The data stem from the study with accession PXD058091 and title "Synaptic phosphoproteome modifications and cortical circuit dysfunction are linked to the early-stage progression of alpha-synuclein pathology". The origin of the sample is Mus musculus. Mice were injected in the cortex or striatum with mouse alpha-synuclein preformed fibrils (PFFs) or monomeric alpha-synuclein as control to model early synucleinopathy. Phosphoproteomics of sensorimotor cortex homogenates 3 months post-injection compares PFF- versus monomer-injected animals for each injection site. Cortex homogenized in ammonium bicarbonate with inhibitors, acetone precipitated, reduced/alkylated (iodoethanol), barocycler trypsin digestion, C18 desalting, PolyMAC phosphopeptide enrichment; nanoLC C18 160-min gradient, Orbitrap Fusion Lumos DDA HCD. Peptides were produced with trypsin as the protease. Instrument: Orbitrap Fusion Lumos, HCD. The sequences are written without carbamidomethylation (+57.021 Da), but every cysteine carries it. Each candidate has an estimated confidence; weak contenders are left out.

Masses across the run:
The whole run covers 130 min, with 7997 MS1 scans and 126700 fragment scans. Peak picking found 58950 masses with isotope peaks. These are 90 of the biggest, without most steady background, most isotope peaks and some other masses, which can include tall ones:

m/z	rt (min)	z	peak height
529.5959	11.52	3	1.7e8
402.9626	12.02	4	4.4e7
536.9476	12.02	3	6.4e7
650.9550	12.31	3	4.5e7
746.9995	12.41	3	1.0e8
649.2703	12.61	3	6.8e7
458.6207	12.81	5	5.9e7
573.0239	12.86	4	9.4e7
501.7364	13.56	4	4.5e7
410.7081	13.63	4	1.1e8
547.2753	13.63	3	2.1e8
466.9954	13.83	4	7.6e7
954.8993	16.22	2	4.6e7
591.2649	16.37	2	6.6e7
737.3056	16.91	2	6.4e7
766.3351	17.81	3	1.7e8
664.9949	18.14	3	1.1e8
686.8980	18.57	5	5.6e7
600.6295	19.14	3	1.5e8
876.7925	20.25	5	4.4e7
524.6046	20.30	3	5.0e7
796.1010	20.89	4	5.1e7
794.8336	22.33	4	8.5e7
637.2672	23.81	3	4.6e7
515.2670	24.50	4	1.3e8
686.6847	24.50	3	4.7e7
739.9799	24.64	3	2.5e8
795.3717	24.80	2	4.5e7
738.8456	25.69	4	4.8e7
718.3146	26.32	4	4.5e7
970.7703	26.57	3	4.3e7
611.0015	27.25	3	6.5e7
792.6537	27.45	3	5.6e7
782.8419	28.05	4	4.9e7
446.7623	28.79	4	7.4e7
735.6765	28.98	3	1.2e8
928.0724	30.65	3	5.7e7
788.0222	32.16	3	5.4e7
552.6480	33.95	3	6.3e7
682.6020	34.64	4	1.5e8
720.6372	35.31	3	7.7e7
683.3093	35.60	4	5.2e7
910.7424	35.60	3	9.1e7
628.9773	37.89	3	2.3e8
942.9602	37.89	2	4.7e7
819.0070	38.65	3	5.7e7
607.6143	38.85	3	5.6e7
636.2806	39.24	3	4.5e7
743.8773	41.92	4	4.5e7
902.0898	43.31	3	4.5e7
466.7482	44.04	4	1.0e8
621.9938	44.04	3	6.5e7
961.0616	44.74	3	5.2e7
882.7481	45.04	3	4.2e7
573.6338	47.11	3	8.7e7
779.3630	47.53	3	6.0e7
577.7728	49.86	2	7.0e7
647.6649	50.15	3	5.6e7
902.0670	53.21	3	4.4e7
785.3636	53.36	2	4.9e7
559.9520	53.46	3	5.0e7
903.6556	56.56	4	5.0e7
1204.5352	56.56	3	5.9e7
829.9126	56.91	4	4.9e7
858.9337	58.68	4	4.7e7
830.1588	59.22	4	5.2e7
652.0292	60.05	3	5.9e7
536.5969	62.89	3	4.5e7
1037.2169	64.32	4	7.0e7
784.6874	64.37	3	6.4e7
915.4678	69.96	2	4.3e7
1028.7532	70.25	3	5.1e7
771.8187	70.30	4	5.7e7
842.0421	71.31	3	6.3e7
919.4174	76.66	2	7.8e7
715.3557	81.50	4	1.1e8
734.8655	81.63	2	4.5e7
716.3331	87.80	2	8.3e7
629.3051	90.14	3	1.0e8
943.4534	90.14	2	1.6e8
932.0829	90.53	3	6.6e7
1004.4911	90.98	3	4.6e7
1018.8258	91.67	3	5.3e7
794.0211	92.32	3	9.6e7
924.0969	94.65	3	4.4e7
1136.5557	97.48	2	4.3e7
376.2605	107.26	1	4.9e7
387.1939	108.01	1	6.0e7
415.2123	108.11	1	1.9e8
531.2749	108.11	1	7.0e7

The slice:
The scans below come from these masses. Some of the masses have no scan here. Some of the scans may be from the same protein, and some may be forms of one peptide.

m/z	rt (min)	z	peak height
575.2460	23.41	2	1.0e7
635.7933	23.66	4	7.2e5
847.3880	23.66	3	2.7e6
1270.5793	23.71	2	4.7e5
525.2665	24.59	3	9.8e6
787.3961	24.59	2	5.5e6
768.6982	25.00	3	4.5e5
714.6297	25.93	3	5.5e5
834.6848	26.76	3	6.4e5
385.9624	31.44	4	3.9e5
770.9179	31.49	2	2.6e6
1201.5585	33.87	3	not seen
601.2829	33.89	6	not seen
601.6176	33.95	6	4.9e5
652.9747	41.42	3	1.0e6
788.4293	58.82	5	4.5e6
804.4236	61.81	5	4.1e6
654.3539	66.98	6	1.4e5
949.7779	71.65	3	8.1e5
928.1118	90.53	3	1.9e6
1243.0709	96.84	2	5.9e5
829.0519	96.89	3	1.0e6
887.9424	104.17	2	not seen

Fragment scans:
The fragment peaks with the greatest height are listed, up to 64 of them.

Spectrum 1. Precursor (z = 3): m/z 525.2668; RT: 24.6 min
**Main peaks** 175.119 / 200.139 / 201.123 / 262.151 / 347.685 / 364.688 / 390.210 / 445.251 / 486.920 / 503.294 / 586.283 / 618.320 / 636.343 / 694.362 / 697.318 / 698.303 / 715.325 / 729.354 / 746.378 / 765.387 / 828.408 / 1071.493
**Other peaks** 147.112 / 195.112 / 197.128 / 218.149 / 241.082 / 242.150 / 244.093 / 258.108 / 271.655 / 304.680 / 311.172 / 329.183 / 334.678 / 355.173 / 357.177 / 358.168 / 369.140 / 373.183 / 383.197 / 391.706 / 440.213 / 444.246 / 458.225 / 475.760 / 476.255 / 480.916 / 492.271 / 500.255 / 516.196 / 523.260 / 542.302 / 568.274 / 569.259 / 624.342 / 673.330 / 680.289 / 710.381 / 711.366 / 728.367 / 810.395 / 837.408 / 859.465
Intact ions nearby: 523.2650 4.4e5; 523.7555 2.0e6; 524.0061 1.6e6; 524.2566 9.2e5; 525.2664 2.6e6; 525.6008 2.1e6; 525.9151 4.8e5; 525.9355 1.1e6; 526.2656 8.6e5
First choice: AKEEQELQDIQSR (confident)
Protein: Neuronal membrane glycoprotein M6-b (Gpm6b, P35803)
Ions assigned:
| m/z | ion |
|---|---|
| 175.119 | y1 |
| 200.139 | b2 |
| 242.150 | internal-LQ |
| 244.093 | internal-QD |
| 258.108 | internal-EQ |
| 262.151 | y2 |
| 311.172 | b3-18 |
| 329.183 | b3 |
| 357.177 | internal-LQD |
| 358.168 | b6^2 |
| 364.688 | y6-18^2 |
| 373.183 | y3-17 |
| 390.210 | y3 |
| 440.213 | b4-18 |
| 458.225 | b4 |
| 503.294 | y4 |
| 516.196 | internal-EEQE |
| 568.274 | b5-18 |
| 569.259 | b5-17 |
| 586.283 | b5 |
| 618.320 | y5 |
| 697.318 | b6-18 |
| 698.303 | b6-17 |
| 715.325 | b6 |
| 728.367 | y6-18 |
| 729.354 | y6-17 |
| 746.378 | y6 |
| 810.395 | b7-18 |
| 828.408 | b7 |
| 859.465 | y7 |
| 1071.493 | b9 |

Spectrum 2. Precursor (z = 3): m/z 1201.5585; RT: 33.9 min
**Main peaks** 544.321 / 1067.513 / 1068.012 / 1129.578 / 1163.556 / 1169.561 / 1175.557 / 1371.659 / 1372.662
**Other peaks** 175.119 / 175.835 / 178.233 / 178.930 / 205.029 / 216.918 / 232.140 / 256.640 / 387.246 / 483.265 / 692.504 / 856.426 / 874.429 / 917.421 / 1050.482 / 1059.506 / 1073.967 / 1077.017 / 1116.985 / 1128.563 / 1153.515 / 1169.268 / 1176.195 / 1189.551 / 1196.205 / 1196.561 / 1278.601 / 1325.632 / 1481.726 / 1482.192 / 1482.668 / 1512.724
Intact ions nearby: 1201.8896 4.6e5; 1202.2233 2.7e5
First choice: ASAPRPPPAPADGADPAPVEESEARPDGEGS(+79.97)PSKGR (possible); ASAPRPPPAPADGADPAPVEES(+79.97)EARPDGEGSPSKGR (unlikely)
The fragments leave the site open.
Protein: Breakpoint cluster region protein (Bcr, Q6PAJ1), if the peptide is right
Ions assigned for the leading candidate:
| m/z | ion |
|---|---|
| 175.119 | y1 |
| 232.140 | y2 |
| 483.265 | b5 |
| 544.321 | y5 |
| 856.426 | y9-98 |
| 1067.513 | y21-98^2 |
| 1068.012 | y21-98^2 iso1 |
| 1128.563 | b12 |
| 1371.659 | b15 |
| 1372.662 | b15 iso1 |

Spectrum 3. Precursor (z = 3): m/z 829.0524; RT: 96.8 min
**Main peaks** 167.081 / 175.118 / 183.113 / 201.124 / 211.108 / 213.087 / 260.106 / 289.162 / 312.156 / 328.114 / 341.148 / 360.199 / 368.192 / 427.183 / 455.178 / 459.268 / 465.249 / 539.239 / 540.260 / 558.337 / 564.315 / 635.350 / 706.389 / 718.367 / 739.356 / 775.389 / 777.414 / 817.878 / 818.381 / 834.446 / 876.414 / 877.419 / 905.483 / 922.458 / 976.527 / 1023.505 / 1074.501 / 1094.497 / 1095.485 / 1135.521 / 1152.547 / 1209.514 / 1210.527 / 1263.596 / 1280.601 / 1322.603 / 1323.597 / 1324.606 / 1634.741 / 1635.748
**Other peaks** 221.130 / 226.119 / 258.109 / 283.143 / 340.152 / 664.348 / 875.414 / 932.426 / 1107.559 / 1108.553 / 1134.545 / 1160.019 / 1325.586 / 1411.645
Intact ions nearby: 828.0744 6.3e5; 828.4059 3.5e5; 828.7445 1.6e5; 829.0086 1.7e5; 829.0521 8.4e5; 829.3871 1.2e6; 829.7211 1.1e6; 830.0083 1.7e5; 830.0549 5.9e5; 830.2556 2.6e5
First choice: GALGS(+79.97)PVAAAGAAMQETFGCVVANR (confident)
Protein: Intracellular hyaluronan-binding protein 4 (Habp4, Q9JKS5)
Ions assigned:
| m/z | ion |
|---|---|
| 175.118 | y1 |
| 258.109 | internal-QE |
| 260.106 | internal-MQ |
| 289.162 | y2 |
| 360.199 | y3 |
| 368.192 | b5-98 |
| 459.268 | y4 |
| 465.249 | b6-98 |
| 558.337 | y5 |
| 564.315 | b7-98 |
| 635.350 | b8-98 |
| 706.389 | b9-98 |
| 718.367 | y6 |
| 775.389 | y7 |
| 834.446 | b11-98 |
| 905.483 | b12-98 |
| 922.458 | y8 |
| 932.426 | b11 |
| 976.527 | b13-98 |
| 1023.505 | y9 |
| 1074.501 | b13 |
| 1107.559 | b14-98 |
| 1108.553 | b14-98 iso1 |
| 1134.545 | y10-18 |
| 1135.521 | y10-17 |
| 1152.547 | y10 |
| 1280.601 | y11 |
| 1411.645 | y12 |

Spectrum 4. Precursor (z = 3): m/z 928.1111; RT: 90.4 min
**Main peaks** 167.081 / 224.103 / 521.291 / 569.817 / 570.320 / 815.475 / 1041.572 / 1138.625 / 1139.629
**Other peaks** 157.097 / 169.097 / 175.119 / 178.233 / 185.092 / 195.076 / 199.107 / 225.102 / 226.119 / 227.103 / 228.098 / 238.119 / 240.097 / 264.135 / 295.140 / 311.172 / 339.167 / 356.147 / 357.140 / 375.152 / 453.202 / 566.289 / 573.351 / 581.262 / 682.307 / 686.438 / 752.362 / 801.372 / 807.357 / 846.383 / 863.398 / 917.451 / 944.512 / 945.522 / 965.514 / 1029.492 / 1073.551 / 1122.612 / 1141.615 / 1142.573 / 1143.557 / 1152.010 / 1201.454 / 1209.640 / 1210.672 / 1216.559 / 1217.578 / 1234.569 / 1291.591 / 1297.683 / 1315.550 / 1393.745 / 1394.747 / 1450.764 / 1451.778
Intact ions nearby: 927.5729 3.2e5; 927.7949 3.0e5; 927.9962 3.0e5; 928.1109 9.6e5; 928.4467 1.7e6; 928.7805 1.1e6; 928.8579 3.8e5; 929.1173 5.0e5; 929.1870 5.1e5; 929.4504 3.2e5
First choice: TGSEPS(+79.97)PPQGGGSLGPSAPPEEIWVLR (likely); TGSEPSPPQGGGS(+79.97)LGPSAPPEEIWVLR (unlikely)
The fragments leave the site open.
Protein: Caskin-1 (Caskin1, Q6P9K8)
Ions assigned for the leading candidate:
| m/z | ion |
|---|---|
| 175.119 | y1 |
| 228.098 | b3-18 |
| 356.147 | internal-PEE |
| 357.140 | b4-18 |
| 375.152 | b4 |
| 521.291 | y8^2 |
| 569.817 | y9^2 |
| 570.320 | y9^2 iso1 |
| 573.351 | y4 |
| 686.438 | y5 |
| 752.362 | internal-PPEEIW |
| 815.475 | y6 |
| 863.398 | b9-98 |
| 944.512 | y7 |
| 1041.572 | y8 |
| 1138.625 | y9 |
| 1139.629 | y9 iso1 |
| 1201.454 | b13-18 |
| 1234.569 | b14-98 |
| 1291.591 | b15-98 |
| 1393.745 | y12 |
| 1394.747 | y12 iso1 |
| 1450.764 | y13 |
| 1451.778 | y13 iso1 |

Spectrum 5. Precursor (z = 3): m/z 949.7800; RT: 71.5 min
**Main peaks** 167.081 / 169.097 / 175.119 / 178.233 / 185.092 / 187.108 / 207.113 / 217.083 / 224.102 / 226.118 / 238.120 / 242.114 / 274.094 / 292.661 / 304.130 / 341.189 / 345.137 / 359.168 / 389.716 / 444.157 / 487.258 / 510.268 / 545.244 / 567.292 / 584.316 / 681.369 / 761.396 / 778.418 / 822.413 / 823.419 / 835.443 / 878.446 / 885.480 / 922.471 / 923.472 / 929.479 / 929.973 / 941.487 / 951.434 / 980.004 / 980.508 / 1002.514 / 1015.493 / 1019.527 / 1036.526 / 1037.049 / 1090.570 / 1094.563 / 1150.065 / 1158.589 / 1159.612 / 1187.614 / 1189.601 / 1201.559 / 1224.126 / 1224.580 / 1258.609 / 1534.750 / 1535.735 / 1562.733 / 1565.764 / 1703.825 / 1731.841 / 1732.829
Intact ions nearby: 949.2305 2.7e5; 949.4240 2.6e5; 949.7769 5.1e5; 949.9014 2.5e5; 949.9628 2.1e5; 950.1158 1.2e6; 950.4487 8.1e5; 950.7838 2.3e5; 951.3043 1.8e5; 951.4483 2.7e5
First choice: S(+79.97)FSMQDLTTIRGDGAPAPSGPPPPGTGR (possible); SFS(+79.97)MQDLTTIRGDGAPAPSGPPPPGTGR (possible)
The fragments leave the site open.
Protein: Receptor expression-enhancing protein 1 (Reep1, Q8BGH4)
Ions assigned for the leading candidate:
| m/z | ion |
|---|---|
| 167.081 | internal-PS-18 |
| 169.097 | internal-AP |
| 175.119 | y1 |
| 185.092 | internal-PS |
| 224.102 | internal-PSG-18 |
| 226.118 | internal-GAP |
| 242.114 | internal-PSG |
| 292.661 | y6^2 |
| 304.130 | b3-98 |
| 341.189 | y7^2 |
| 389.716 | y8^2 |
| 487.258 | y5 |
| 510.268 | y11^2 |
| 567.292 | y6-17 |
| 584.316 | y6 |
| 681.369 | y7 |
| 761.396 | y8-17 |
| 778.418 | y8 |
| 822.413 | y18^2 |
| 835.443 | y9 |
| 922.471 | y10 |
| 923.472 | y10 iso1 |
| 929.479 | y20^2 |
| 929.973 | y20^2 iso1 |
| 980.004 | y21^2 |
| 1002.514 | y11-17 |
| 1019.527 | y11 |
| 1090.570 | y12 |
| 1187.614 | y13 |
| 1258.609 | y26-17^2 |
| 1562.733 | b15-98 |

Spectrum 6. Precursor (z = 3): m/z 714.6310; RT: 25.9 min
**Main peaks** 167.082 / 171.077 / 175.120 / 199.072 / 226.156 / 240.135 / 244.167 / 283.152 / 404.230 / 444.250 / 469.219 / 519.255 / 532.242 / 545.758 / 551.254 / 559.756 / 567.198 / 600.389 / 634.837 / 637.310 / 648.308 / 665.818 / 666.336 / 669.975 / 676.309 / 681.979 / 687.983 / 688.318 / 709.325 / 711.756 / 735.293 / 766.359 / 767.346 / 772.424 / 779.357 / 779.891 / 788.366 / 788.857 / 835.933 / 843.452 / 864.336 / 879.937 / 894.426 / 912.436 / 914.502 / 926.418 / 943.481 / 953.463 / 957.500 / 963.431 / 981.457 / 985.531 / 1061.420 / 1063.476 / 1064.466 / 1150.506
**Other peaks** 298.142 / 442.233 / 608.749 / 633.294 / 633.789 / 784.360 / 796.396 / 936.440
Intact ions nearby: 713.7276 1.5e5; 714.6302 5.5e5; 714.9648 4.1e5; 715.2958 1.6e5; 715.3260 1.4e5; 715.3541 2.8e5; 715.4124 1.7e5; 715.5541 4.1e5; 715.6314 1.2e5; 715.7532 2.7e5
First choice: RGS(+79.97)GEPAEQSHFMEDGTAR (confident)
Protein: Caskin-1 (Caskin1, Q6P9K8)
Ions assigned:
| m/z | ion |
|---|---|
| 175.120 | y1 |
| 283.152 | b3-98 |
| 298.142 | internal-EPA |
| 404.230 | y4 |
| 469.219 | b5-98 |
| 519.255 | y5 |
| 532.242 | y9^2 |
| 559.756 | b11-98^2 |
| 567.198 | b5 |
| 608.749 | b11^2 |
| 633.294 | b12-98^2 |
| 637.310 | b7-98 |
| 648.308 | y6 |
| 681.979 | p-98^3 |
| 735.293 | b7 |
| 766.359 | b8-98 |
| 779.357 | y14-18^2 |
| 788.366 | y14^2 |
| 864.336 | b8 |
| 894.426 | b9-98 |
| 926.418 | y8 |
| 981.457 | b10-98 |
| 1061.420 | b10-18 |
| 1063.476 | y9 |
| 1150.506 | y10 |

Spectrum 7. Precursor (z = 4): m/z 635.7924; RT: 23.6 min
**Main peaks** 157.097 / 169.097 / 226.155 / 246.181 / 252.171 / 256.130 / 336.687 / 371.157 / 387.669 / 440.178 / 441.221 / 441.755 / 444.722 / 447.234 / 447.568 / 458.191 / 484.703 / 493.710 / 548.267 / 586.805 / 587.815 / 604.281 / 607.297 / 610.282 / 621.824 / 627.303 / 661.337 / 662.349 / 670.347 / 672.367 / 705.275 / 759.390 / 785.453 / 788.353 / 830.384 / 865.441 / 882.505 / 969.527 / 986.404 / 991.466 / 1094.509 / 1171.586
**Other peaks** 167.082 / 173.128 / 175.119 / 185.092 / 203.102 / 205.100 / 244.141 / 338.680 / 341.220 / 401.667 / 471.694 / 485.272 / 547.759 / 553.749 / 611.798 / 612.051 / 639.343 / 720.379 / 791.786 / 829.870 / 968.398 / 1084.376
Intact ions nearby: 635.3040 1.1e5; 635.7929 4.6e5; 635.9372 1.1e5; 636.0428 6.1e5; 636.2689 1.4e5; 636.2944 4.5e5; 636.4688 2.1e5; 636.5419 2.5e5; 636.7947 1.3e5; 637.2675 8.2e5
First choice: RSS(+79.97)QPS(+79.97)PTTVPASDSPPAKQDVK (probable); RS(+79.97)SQPS(+79.97)PTTVPASDSPPAKQDVK (unlikely)
The fragments leave the site open.
Protein: MAP7 domain-containing protein 1 (Map7d1, A2AJI0)
Ions assigned for the leading candidate:
| m/z | ion |
|---|---|
| 244.141 | b2 |
| 246.181 | y2 |
| 256.130 | internal-PAS |
| 371.157 | internal-PASD |
| 401.667 | b7-98^2 |
| 441.221 | b4-98 |
| 441.755 | y8^2 |
| 447.234 | y13^3 |
| 447.568 | y13^3 iso1 |
| 458.191 | internal-PASDS |
| 485.272 | y9^2 |
| 621.824 | y12^2 |
| 639.343 | internal-PAKQDV |
| 661.337 | y13-18^2 |
| 670.347 | y13^2 |
| 705.275 | b6-98 |
| 785.453 | y7 |
| 882.505 | y8 |
| 1171.586 | y11 |

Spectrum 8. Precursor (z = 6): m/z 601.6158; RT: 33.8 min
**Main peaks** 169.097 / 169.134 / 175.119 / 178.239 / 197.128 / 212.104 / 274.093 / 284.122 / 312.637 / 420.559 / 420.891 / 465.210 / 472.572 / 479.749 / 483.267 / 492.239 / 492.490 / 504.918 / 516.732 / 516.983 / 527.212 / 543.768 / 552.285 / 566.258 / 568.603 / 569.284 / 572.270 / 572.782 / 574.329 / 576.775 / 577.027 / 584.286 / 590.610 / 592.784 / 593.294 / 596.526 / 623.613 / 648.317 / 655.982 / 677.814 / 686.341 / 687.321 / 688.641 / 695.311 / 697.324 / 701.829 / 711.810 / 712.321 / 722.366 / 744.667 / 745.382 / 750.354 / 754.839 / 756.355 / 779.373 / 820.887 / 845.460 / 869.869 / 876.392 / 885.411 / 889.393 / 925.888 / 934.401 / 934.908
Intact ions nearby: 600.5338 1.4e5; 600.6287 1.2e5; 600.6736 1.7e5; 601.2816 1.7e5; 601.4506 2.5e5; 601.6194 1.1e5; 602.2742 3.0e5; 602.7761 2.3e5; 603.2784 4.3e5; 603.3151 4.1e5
First choice: ASAPRPPPAPADGADPAPVEESEARPDGEGS(+79.97)PSKGR isolated at M+2 (likely); ASAPRPPPAPADGADPAPVEESEARPDGEGSPS(+79.97)KGR isolated at M+2 (unlikely)
The fragments leave the site open.
Protein: Breakpoint cluster region protein (Bcr, Q6PAJ1)
Ions assigned for the leading candidate:
| m/z | ion |
|---|---|
| 175.119 | y1 |
| 212.104 | b3-18 |
| 284.122 | internal-PAD |
| 465.210 | y13^3 |
| 483.267 | b5 |
| 527.212 | internal-PADGAD |
| 593.294 | b13^2 |
| 648.317 | y13-98^2 |
| 677.814 | b15-17^2 |
| 686.341 | b15^2 |
| 688.641 | y19^3 |
| 697.324 | y13^2 |
| 712.321 | y20^3 |
| 744.667 | y21^3 |
| 756.355 | y15-98^2 |
| 820.887 | y16-98^2 |
| 845.460 | b9 |
| 869.869 | y16^2 |
| 885.411 | y17-98^2 |
| 925.888 | y17-17^2 |
| 934.401 | y17^2 |
| 934.908 | y17^2 iso1 |

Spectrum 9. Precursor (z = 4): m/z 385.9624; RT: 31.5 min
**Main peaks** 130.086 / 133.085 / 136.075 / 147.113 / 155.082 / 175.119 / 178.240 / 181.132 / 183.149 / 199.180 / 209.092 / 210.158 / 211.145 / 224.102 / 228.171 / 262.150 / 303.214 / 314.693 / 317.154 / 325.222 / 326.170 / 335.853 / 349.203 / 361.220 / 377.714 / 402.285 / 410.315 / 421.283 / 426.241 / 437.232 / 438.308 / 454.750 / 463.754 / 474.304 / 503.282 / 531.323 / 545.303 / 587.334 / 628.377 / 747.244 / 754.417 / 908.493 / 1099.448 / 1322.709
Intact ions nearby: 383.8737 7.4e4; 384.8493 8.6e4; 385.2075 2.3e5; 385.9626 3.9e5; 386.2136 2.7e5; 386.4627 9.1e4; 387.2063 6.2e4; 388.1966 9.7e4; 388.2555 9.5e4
First choice: KVPLPGPGS(+79.97)PEVKR (confident)
Protein: Caskin-1 (Caskin1, Q6P9K8)
Ions assigned:
| m/z | ion |
|---|---|
| 155.082 | internal-PG |
| 175.119 | y1 |
| 210.158 | b2-18 |
| 211.145 | b2-17 |
| 228.171 | b2 |
| 303.214 | y2 |
| 314.693 | y5^2 |
| 317.154 | y8^3 |
| 325.222 | b3 |
| 326.170 | internal-PEV |
| 349.203 | y6-98^2 |
| 377.714 | y7-98^2 |
| 402.285 | y3 |
| 410.315 | a4 |
| 421.283 | b4-17 |
| 426.241 | y8-98^2 |
| 438.308 | b4 |
| 454.750 | y9-98^2 |
| 503.282 | y10-98^2 |
| 531.323 | y4 |
| 628.377 | y5 |
| 754.417 | y7-98 |
| 908.493 | y9-98 |

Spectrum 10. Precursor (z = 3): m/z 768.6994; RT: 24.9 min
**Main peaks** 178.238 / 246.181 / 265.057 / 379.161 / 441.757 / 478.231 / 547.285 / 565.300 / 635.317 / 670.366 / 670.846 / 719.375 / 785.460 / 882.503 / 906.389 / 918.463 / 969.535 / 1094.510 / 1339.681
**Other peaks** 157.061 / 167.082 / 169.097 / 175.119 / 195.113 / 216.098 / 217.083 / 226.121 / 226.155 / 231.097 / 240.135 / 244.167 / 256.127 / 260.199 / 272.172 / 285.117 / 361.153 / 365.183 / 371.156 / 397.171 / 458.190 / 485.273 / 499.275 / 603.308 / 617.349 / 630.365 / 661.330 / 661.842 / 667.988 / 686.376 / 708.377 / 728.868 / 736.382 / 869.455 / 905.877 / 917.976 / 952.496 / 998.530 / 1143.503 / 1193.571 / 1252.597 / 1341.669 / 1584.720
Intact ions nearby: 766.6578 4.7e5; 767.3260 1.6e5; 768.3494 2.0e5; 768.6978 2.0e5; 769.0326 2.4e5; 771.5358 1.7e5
Against scan 7, this peptide measures about 236.06 Da lighter. Shared peaks include that scan's y2, y7, y8, y8^2 and y9^2.
First choice: SSQPS(+79.97)PTTVPASDSPPAKQDVK (likely); SS(+79.97)QPSPTTVPASDSPPAKQDVK (unlikely); S(+79.97)SQPSPTTVPASDSPPAKQDVK (unlikely)
The fragments leave the site open.
Protein: MAP7 domain-containing protein 1 (Map7d1, A2AJI0)
Ions assigned for the leading candidate:
| m/z | ion |
|---|---|
| 157.061 | b2-18 |
| 246.181 | y2 |
| 256.127 | internal-PAS |
| 285.117 | b3-18 |
| 371.156 | internal-PASD |
| 397.171 | internal-DSPP |
| 441.757 | y8^2 |
| 458.190 | internal-PASDS |
| 485.273 | y9^2 |
| 661.330 | y13-18^2 |
| 661.842 | y13-17^2 |
| 667.988 | y19^3 |
| 785.460 | y7 |
| 869.455 | y17^2 |
| 882.503 | y8 |
| 952.496 | y9-17 |
| 969.535 | y9 |
| 1339.681 | y13 |

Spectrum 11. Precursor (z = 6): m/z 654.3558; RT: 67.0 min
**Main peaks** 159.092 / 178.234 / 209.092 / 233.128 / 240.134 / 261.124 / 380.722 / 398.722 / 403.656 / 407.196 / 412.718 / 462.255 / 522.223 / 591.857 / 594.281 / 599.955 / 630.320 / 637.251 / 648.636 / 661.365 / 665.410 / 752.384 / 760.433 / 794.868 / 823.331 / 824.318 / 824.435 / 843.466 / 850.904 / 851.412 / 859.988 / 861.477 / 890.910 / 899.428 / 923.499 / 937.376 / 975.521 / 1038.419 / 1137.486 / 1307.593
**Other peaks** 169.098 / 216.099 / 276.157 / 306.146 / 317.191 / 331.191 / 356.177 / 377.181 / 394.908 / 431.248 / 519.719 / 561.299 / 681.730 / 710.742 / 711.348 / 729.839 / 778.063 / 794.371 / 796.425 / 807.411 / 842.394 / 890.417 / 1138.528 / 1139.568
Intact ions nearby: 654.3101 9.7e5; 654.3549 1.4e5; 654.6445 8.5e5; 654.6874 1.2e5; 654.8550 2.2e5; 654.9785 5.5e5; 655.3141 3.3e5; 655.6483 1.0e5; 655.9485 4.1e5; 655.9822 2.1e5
First choice: (-17.03)-QPPAALIKPASS(+79.97)PPSQSASPVKPPSPGTPALHVPAKPPR (unlikely); (-17.03)-QPPAALIKPASSPPSQSAS(+79.97)PVKPPSPGTPALHVPAKPPR (unlikely); (-17.03)-QPPAALIKPAS(+79.97)SPPSQSASPVKPPSPGTPALHVPAKPPR (unlikely)
The fragments leave the site open.
Protein: Caskin-1 (Caskin1, Q6P9K8), if the peptide is right
Ions assigned for the leading candidate:
| m/z | ion |
|---|---|
| 209.092 | b2 |
| 306.146 | b3 |
| 377.181 | b4 |
| 394.908 | y11^3 |
| 561.299 | b6 |
| 591.857 | y11^2 |
| 665.410 | y6 |
| 681.730 | y20^3 |
| 710.742 | y21^3 |
| 859.988 | y17^2 |

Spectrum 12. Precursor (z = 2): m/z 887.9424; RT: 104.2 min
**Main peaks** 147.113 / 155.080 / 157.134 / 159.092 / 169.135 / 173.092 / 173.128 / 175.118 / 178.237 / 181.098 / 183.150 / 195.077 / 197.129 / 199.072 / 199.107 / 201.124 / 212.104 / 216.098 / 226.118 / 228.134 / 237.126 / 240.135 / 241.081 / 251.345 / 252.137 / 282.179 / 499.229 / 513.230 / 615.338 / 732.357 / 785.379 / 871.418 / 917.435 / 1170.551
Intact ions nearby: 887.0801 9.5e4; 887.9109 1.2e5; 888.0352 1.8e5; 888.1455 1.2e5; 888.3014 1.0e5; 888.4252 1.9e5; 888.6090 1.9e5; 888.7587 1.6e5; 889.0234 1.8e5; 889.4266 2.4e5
First choice: no confident match

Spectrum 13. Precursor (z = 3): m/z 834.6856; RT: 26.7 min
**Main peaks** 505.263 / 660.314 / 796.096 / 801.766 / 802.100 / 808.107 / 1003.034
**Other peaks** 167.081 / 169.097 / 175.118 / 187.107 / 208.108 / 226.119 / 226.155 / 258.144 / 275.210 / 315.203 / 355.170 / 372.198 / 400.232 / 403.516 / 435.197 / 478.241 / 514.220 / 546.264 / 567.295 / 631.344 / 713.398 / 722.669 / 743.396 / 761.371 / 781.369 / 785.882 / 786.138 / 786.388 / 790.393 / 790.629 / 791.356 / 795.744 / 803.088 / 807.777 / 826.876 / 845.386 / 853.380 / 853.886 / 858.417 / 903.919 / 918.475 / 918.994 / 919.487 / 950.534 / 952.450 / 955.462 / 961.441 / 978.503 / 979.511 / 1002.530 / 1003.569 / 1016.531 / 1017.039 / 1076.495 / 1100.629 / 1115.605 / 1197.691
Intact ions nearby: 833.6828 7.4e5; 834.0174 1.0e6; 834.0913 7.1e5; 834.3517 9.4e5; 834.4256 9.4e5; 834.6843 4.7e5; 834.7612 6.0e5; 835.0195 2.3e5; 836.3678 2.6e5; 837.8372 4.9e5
First choice: SPSQNSQQSFDSSS(+79.97)PPTPQCQK (possible); SPSQNSQQSFDSS(+79.97)SPPTPQCQK (unlikely); SPSQNSQQSFDS(+79.97)SSPPTPQCQK (unlikely); S(+79.97)PSQNSQQSFDSSSPPTPQCQK (unlikely)
The fragments leave the site open.
Protein: Breakpoint cluster region protein (Bcr, Q6PAJ1), if the peptide is right
Ions assigned for the leading candidate:
| m/z | ion |
|---|---|
| 167.081 | b2-18 |
| 258.144 | y2-17 |
| 435.197 | y3 |
| 478.241 | y8^2 |
| 514.220 | b5 |
| 660.314 | y5 |
| 761.371 | y6 |
| 858.417 | y7 |
| 955.462 | y8 |

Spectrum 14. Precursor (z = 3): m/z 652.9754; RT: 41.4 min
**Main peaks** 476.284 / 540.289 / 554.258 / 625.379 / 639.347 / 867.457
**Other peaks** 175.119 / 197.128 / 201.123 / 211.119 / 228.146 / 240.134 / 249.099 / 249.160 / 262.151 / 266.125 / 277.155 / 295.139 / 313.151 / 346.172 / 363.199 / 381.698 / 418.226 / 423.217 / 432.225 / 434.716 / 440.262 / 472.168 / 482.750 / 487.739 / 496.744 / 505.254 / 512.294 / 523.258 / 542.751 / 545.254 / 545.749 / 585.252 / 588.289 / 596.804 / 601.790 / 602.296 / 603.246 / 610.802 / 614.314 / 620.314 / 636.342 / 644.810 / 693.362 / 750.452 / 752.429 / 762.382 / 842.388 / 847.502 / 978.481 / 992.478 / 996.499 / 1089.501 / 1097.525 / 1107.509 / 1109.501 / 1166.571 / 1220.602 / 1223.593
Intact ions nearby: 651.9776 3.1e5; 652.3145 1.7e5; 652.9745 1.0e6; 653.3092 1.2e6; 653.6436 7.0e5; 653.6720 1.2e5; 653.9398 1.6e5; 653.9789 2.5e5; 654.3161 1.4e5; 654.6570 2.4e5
First choice: FKSYLLS(+79.97)MGIANPVT(+79.97)R (probable)
Protein: Vacuolar protein-sorting-associated protein 36 (Vps36, Q91XD6)
Ions assigned:
| m/z | ion |
|---|---|
| 175.119 | y1 |
| 346.172 | b3-17 |
| 363.199 | b3 |
| 505.254 | b9-98^2 |
| 545.254 | b9-18^2 |
| 554.258 | b9^2 |
| 601.790 | b10-18^2 |
| 602.296 | b10-18^2 iso1 |
| 603.246 | y10^2 |
| 610.802 | b10^2 |
| 620.314 | p-98^3 |
| 639.347 | b5 |
| 752.429 | b6 |
| 1089.501 | b9-18 |
| 1107.509 | b9 |
| 1220.602 | b10 |

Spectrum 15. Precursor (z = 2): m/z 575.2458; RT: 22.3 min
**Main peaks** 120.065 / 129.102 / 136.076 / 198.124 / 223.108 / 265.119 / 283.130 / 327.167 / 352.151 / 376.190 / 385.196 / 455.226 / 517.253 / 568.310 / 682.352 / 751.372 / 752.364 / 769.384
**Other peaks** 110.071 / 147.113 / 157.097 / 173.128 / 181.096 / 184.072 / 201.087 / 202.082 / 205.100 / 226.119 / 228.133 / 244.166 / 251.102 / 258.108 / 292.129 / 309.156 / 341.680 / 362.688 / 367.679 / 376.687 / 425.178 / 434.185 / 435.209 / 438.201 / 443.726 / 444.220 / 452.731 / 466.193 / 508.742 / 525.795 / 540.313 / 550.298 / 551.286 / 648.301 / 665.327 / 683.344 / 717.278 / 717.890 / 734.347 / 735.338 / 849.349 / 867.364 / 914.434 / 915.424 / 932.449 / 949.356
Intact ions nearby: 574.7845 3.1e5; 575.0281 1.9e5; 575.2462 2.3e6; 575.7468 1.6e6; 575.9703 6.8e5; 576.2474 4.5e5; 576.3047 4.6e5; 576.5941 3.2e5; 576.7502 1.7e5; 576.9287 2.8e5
First choice: S(+79.97)KEQLNSYT (confident)
Protein: Neuronal membrane glycoprotein M6-b (Gpm6b, P35803)
Ions assigned:
| m/z | ion |
|---|---|
| 120.065 | y1 |
| 136.076 | immonium Y |
| 184.072 | internal-NS-18 |
| 198.124 | b2-98 |
| 202.082 | internal-NS |
| 223.108 | internal-SY-28 |
| 228.133 | internal-LN |
| 251.102 | internal-SY |
| 258.108 | internal-EQ |
| 265.119 | y2-18 |
| 283.130 | y2 |
| 327.167 | b3-98 |
| 341.680 | b6-98^2 |
| 352.151 | y3-18 |
| 385.196 | b7-98^2 |
| 425.178 | b7-18^2 |
| 434.185 | b7^2 |
| 455.226 | b4-98 |
| 466.193 | y4-18 |
| 568.310 | b5-98 |
| 682.352 | b6-98 |
| 769.384 | b7-98 |
| 849.349 | b7-18 |
| 867.364 | b7 |
| 932.449 | b8-98 |

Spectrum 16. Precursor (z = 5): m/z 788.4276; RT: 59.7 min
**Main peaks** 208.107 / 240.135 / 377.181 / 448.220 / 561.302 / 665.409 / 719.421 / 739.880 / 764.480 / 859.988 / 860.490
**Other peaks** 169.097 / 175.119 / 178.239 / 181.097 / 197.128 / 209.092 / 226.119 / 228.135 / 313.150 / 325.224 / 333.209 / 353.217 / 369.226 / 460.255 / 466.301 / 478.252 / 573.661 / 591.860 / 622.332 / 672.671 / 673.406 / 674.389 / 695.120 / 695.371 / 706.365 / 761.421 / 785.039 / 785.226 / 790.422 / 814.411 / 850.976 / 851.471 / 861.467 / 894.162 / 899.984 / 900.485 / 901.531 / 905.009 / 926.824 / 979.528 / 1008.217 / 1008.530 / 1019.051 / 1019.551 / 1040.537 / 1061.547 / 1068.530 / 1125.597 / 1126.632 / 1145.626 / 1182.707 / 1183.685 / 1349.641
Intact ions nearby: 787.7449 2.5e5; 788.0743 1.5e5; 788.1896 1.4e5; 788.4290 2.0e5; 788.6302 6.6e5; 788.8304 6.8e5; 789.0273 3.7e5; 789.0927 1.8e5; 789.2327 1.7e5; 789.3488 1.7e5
First choice: QPPAALIKPASS(+79.97)PPSQSASPVKPPSPGTPALHVPAKPPR (possible); QPPAALIKPASSPPSQSAS(+79.97)PVKPPSPGTPALHVPAKPPR (unlikely); QPPAALIKPAS(+79.97)SPPSQSASPVKPPSPGTPALHVPAKPPR (unlikely); QPPAALIKPASSPPSQS(+79.97)ASPVKPPSPGTPALHVPAKPPR (unlikely)
The fragments leave the site open.
Protein: Caskin-1 (Caskin1, Q6P9K8), if the peptide is right
Ions assigned for the leading candidate:
| m/z | ion |
|---|---|
| 169.097 | internal-PA |
| 175.119 | y1 |
| 197.128 | internal-PV |
| 208.107 | b2-18 |
| 209.092 | b2-17 |
| 226.119 | b2 |
| 240.135 | internal-PAA |
| 313.150 | internal-PSQ |
| 325.224 | internal-PVK |
| 333.209 | y6^2 |
| 353.217 | internal-PAAL |
| 369.226 | y3 |
| 377.181 | b4-17 |
| 448.220 | b5-17 |
| 466.301 | internal-PAALI |
| 561.302 | b6-17 |
| 573.661 | y17^3 |
| 591.860 | y11^2 |
| 665.409 | y6 |
| 673.406 | b7-18 |
| 674.389 | b7-17 |
| 719.421 | y14^2 |
| 764.480 | y7 |
| 850.976 | y17-18^2 |
| 851.471 | y17-17^2 |
| 859.988 | y17^2 |
| 860.490 | y17^2 iso1 |
| 901.531 | y8 |
| 1040.537 | y31^3 |
| 1182.707 | y11 |

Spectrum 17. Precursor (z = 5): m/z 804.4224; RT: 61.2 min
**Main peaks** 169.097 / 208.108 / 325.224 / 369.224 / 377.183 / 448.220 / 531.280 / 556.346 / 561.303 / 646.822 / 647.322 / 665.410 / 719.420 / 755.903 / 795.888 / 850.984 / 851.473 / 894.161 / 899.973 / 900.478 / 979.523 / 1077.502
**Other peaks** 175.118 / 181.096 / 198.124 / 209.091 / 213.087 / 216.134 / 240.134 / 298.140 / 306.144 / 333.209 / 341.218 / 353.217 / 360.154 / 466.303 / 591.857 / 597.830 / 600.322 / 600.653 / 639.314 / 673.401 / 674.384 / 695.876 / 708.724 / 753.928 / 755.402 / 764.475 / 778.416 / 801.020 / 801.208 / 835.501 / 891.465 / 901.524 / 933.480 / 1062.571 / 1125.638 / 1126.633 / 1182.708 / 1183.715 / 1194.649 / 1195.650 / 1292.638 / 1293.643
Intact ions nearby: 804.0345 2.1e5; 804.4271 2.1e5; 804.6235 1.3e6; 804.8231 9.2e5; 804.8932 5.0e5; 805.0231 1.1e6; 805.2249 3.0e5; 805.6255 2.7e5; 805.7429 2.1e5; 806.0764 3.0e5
First choice: QPPAALIKPASS(+79.97)PPSQSASPVKPPS(+79.97)PGTPALHVPAKPPR (unlikely); QPPAALIKPASSPPSQSAS(+79.97)PVKPPS(+79.97)PGTPALHVPAKPPR (unlikely); QPPAALIKPAS(+79.97)SPPSQSASPVKPPS(+79.97)PGTPALHVPAKPPR (unlikely)
The fragments leave the site open.
Protein: Caskin-1 (Caskin1, Q6P9K8), if the peptide is right
Ions assigned for the leading candidate:
| m/z | ion |
|---|---|
| 169.097 | internal-PA |
| 175.118 | y1 |
| 198.124 | a2 |
| 208.108 | b2-18 |
| 209.091 | b2-17 |
| 240.134 | internal-PAA |
| 306.144 | b3-17 |
| 325.224 | internal-PVK |
| 333.209 | y6^2 |
| 353.217 | internal-PAAL |
| 369.224 | y3 |
| 377.183 | b4-17 |
| 448.220 | b5-17 |
| 466.303 | internal-PAALI |
| 561.303 | b6-17 |
| 591.857 | y11^2 |
| 600.322 | y17^3 |
| 600.653 | y17^3 iso1 |
| 665.410 | y6 |
| 673.401 | b7-18 |
| 674.384 | b7-17 |
| 719.420 | y14^2 |
| 753.928 | y15-98^2 |
| 764.475 | y7 |
| 801.020 | p-17^5 |
| 850.984 | y17-98^2 |
| 891.465 | y17-17^2 |
| 899.973 | y17^2 |
| 900.478 | y17^2 iso1 |
| 1182.708 | y11 |
| 1183.715 | y11 iso1 |

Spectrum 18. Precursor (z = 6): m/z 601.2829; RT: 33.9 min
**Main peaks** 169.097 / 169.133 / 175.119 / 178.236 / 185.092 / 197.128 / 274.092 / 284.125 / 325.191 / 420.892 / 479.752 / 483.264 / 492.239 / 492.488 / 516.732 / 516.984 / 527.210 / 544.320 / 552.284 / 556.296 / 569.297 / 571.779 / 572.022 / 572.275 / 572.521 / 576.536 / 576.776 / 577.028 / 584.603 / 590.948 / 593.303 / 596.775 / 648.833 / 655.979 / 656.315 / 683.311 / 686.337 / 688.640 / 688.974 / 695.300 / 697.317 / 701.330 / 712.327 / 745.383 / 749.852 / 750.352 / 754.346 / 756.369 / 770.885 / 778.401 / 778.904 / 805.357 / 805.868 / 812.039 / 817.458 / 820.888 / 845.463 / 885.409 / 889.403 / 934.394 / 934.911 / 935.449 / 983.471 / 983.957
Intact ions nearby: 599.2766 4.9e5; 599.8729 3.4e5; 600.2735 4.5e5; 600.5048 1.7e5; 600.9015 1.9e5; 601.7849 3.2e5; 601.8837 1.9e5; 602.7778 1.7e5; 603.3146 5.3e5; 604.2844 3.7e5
First choice: ASAPRPPPAPADGADPAPVEESEARPDGEGS(+79.97)PSKGR (probable)
Protein: Breakpoint cluster region protein (Bcr, Q6PAJ1)
Ions assigned:
| m/z | ion |
|---|---|
| 175.119 | y1 |
| 284.125 | internal-PAD |
| 483.264 | b5 |
| 527.210 | internal-PADGAD |
| 544.320 | y5 |
| 593.303 | b13^2 |
| 686.337 | b15^2 |
| 688.640 | y19^3 |
| 688.974 | y19^3 iso1 |
| 697.317 | y13^2 |
| 756.369 | y15-98^2 |
| 805.357 | y15^2 |
| 820.888 | y16-98^2 |
| 845.463 | b9 |
| 885.409 | y17-98^2 |
| 934.394 | y17^2 |
| 983.471 | y19-98^2 |

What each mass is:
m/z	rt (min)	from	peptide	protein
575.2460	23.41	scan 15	S(+79.97)KEQLNSYT	Gpm6b
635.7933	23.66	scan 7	RSS(+79.97)QPS(+79.97)PTTVPASDSPPAKQDVK (site uncertain)	Map7d1
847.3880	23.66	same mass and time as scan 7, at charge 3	RSS(+79.97)QPS(+79.97)PTTVPASDSPPAKQDVK (site uncertain)	Map7d1
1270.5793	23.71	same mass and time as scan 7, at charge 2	RSS(+79.97)QPS(+79.97)PTTVPASDSPPAKQDVK (site uncertain)	Map7d1
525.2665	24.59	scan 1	AKEEQELQDIQSR	Gpm6b
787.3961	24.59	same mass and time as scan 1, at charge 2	AKEEQELQDIQSR	Gpm6b
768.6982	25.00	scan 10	SSQPS(+79.97)PTTVPASDSPPAKQDVK (site uncertain)	Map7d1
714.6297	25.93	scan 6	RGS(+79.97)GEPAEQSHFMEDGTAR	Caskin1
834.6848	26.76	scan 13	SPSQNSQQSFDSSS(+79.97)PPTPQCQK (only a guess)	Bcr, if the peptide is right
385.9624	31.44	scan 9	KVPLPGPGS(+79.97)PEVKR	Caskin1
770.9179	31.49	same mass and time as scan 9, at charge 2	KVPLPGPGS(+79.97)PEVKR	Caskin1
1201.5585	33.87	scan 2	ASAPRPPPAPADGADPAPVEESEARPDGEGS(+79.97)PSKGR (uncertain)	Bcr, if the peptide is right
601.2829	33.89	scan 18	ASAPRPPPAPADGADPAPVEESEARPDGEGS(+79.97)PSKGR	Bcr
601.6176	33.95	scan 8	ASAPRPPPAPADGADPAPVEESEARPDGEGS(+79.97)PSKGR isolated at M+2 (site uncertain)	Bcr
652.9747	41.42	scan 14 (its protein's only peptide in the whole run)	FKSYLLS(+79.97)MGIANPVT(+79.97)R	Vps36 (rests on one peptide)
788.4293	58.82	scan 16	QPPAALIKPASS(+79.97)PPSQSASPVKPPSPGTPALHVPAKPPR (only a guess)	Caskin1, if the peptide is right
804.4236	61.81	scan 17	QPPAALIKPASS(+79.97)PPSQSASPVKPPS(+79.97)PGTPALHVPAKPPR (only a guess)	Caskin1, if the peptide is right
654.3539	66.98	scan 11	(-17.03)-QPPAALIKPASS(+79.97)PPSQSASPVKPPSPGTPALHVPAKPPR (only a guess)	Caskin1, if the peptide is right
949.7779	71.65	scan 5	S(+79.97)FSMQDLTTIRGDGAPAPSGPPPPGTGR (site uncertain)	Reep1
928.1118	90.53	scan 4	TGSEPS(+79.97)PPQGGGSLGPSAPPEEIWVLR (site uncertain)	Caskin1
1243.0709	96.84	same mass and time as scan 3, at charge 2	GALGS(+79.97)PVAAAGAAMQETFGCVVANR	Habp4
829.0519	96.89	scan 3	GALGS(+79.97)PVAAAGAAMQETFGCVVANR	Habp4
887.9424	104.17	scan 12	unknown	-

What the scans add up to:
- Scans 1 and 15: 2 peptides of Neuronal membrane glycoprotein M6-b (Gpm6b, P35803). These scans cover residues 307-328 of its 328 residues.
- Scans 4, 6 and 9: 3 peptides of Caskin-1 (Caskin1, Q6P9K8). These scans cover residues 353-379, 1081-1099 and 1251-1264 of its 1431 residues. Scans 11, 16 and 17 may belong here too.
- Scans 7 and 10: 2 peptides of MAP7 domain-containing protein 1 (Map7d1, A2AJI0). These scans cover residues 113-135 of its 846 residues.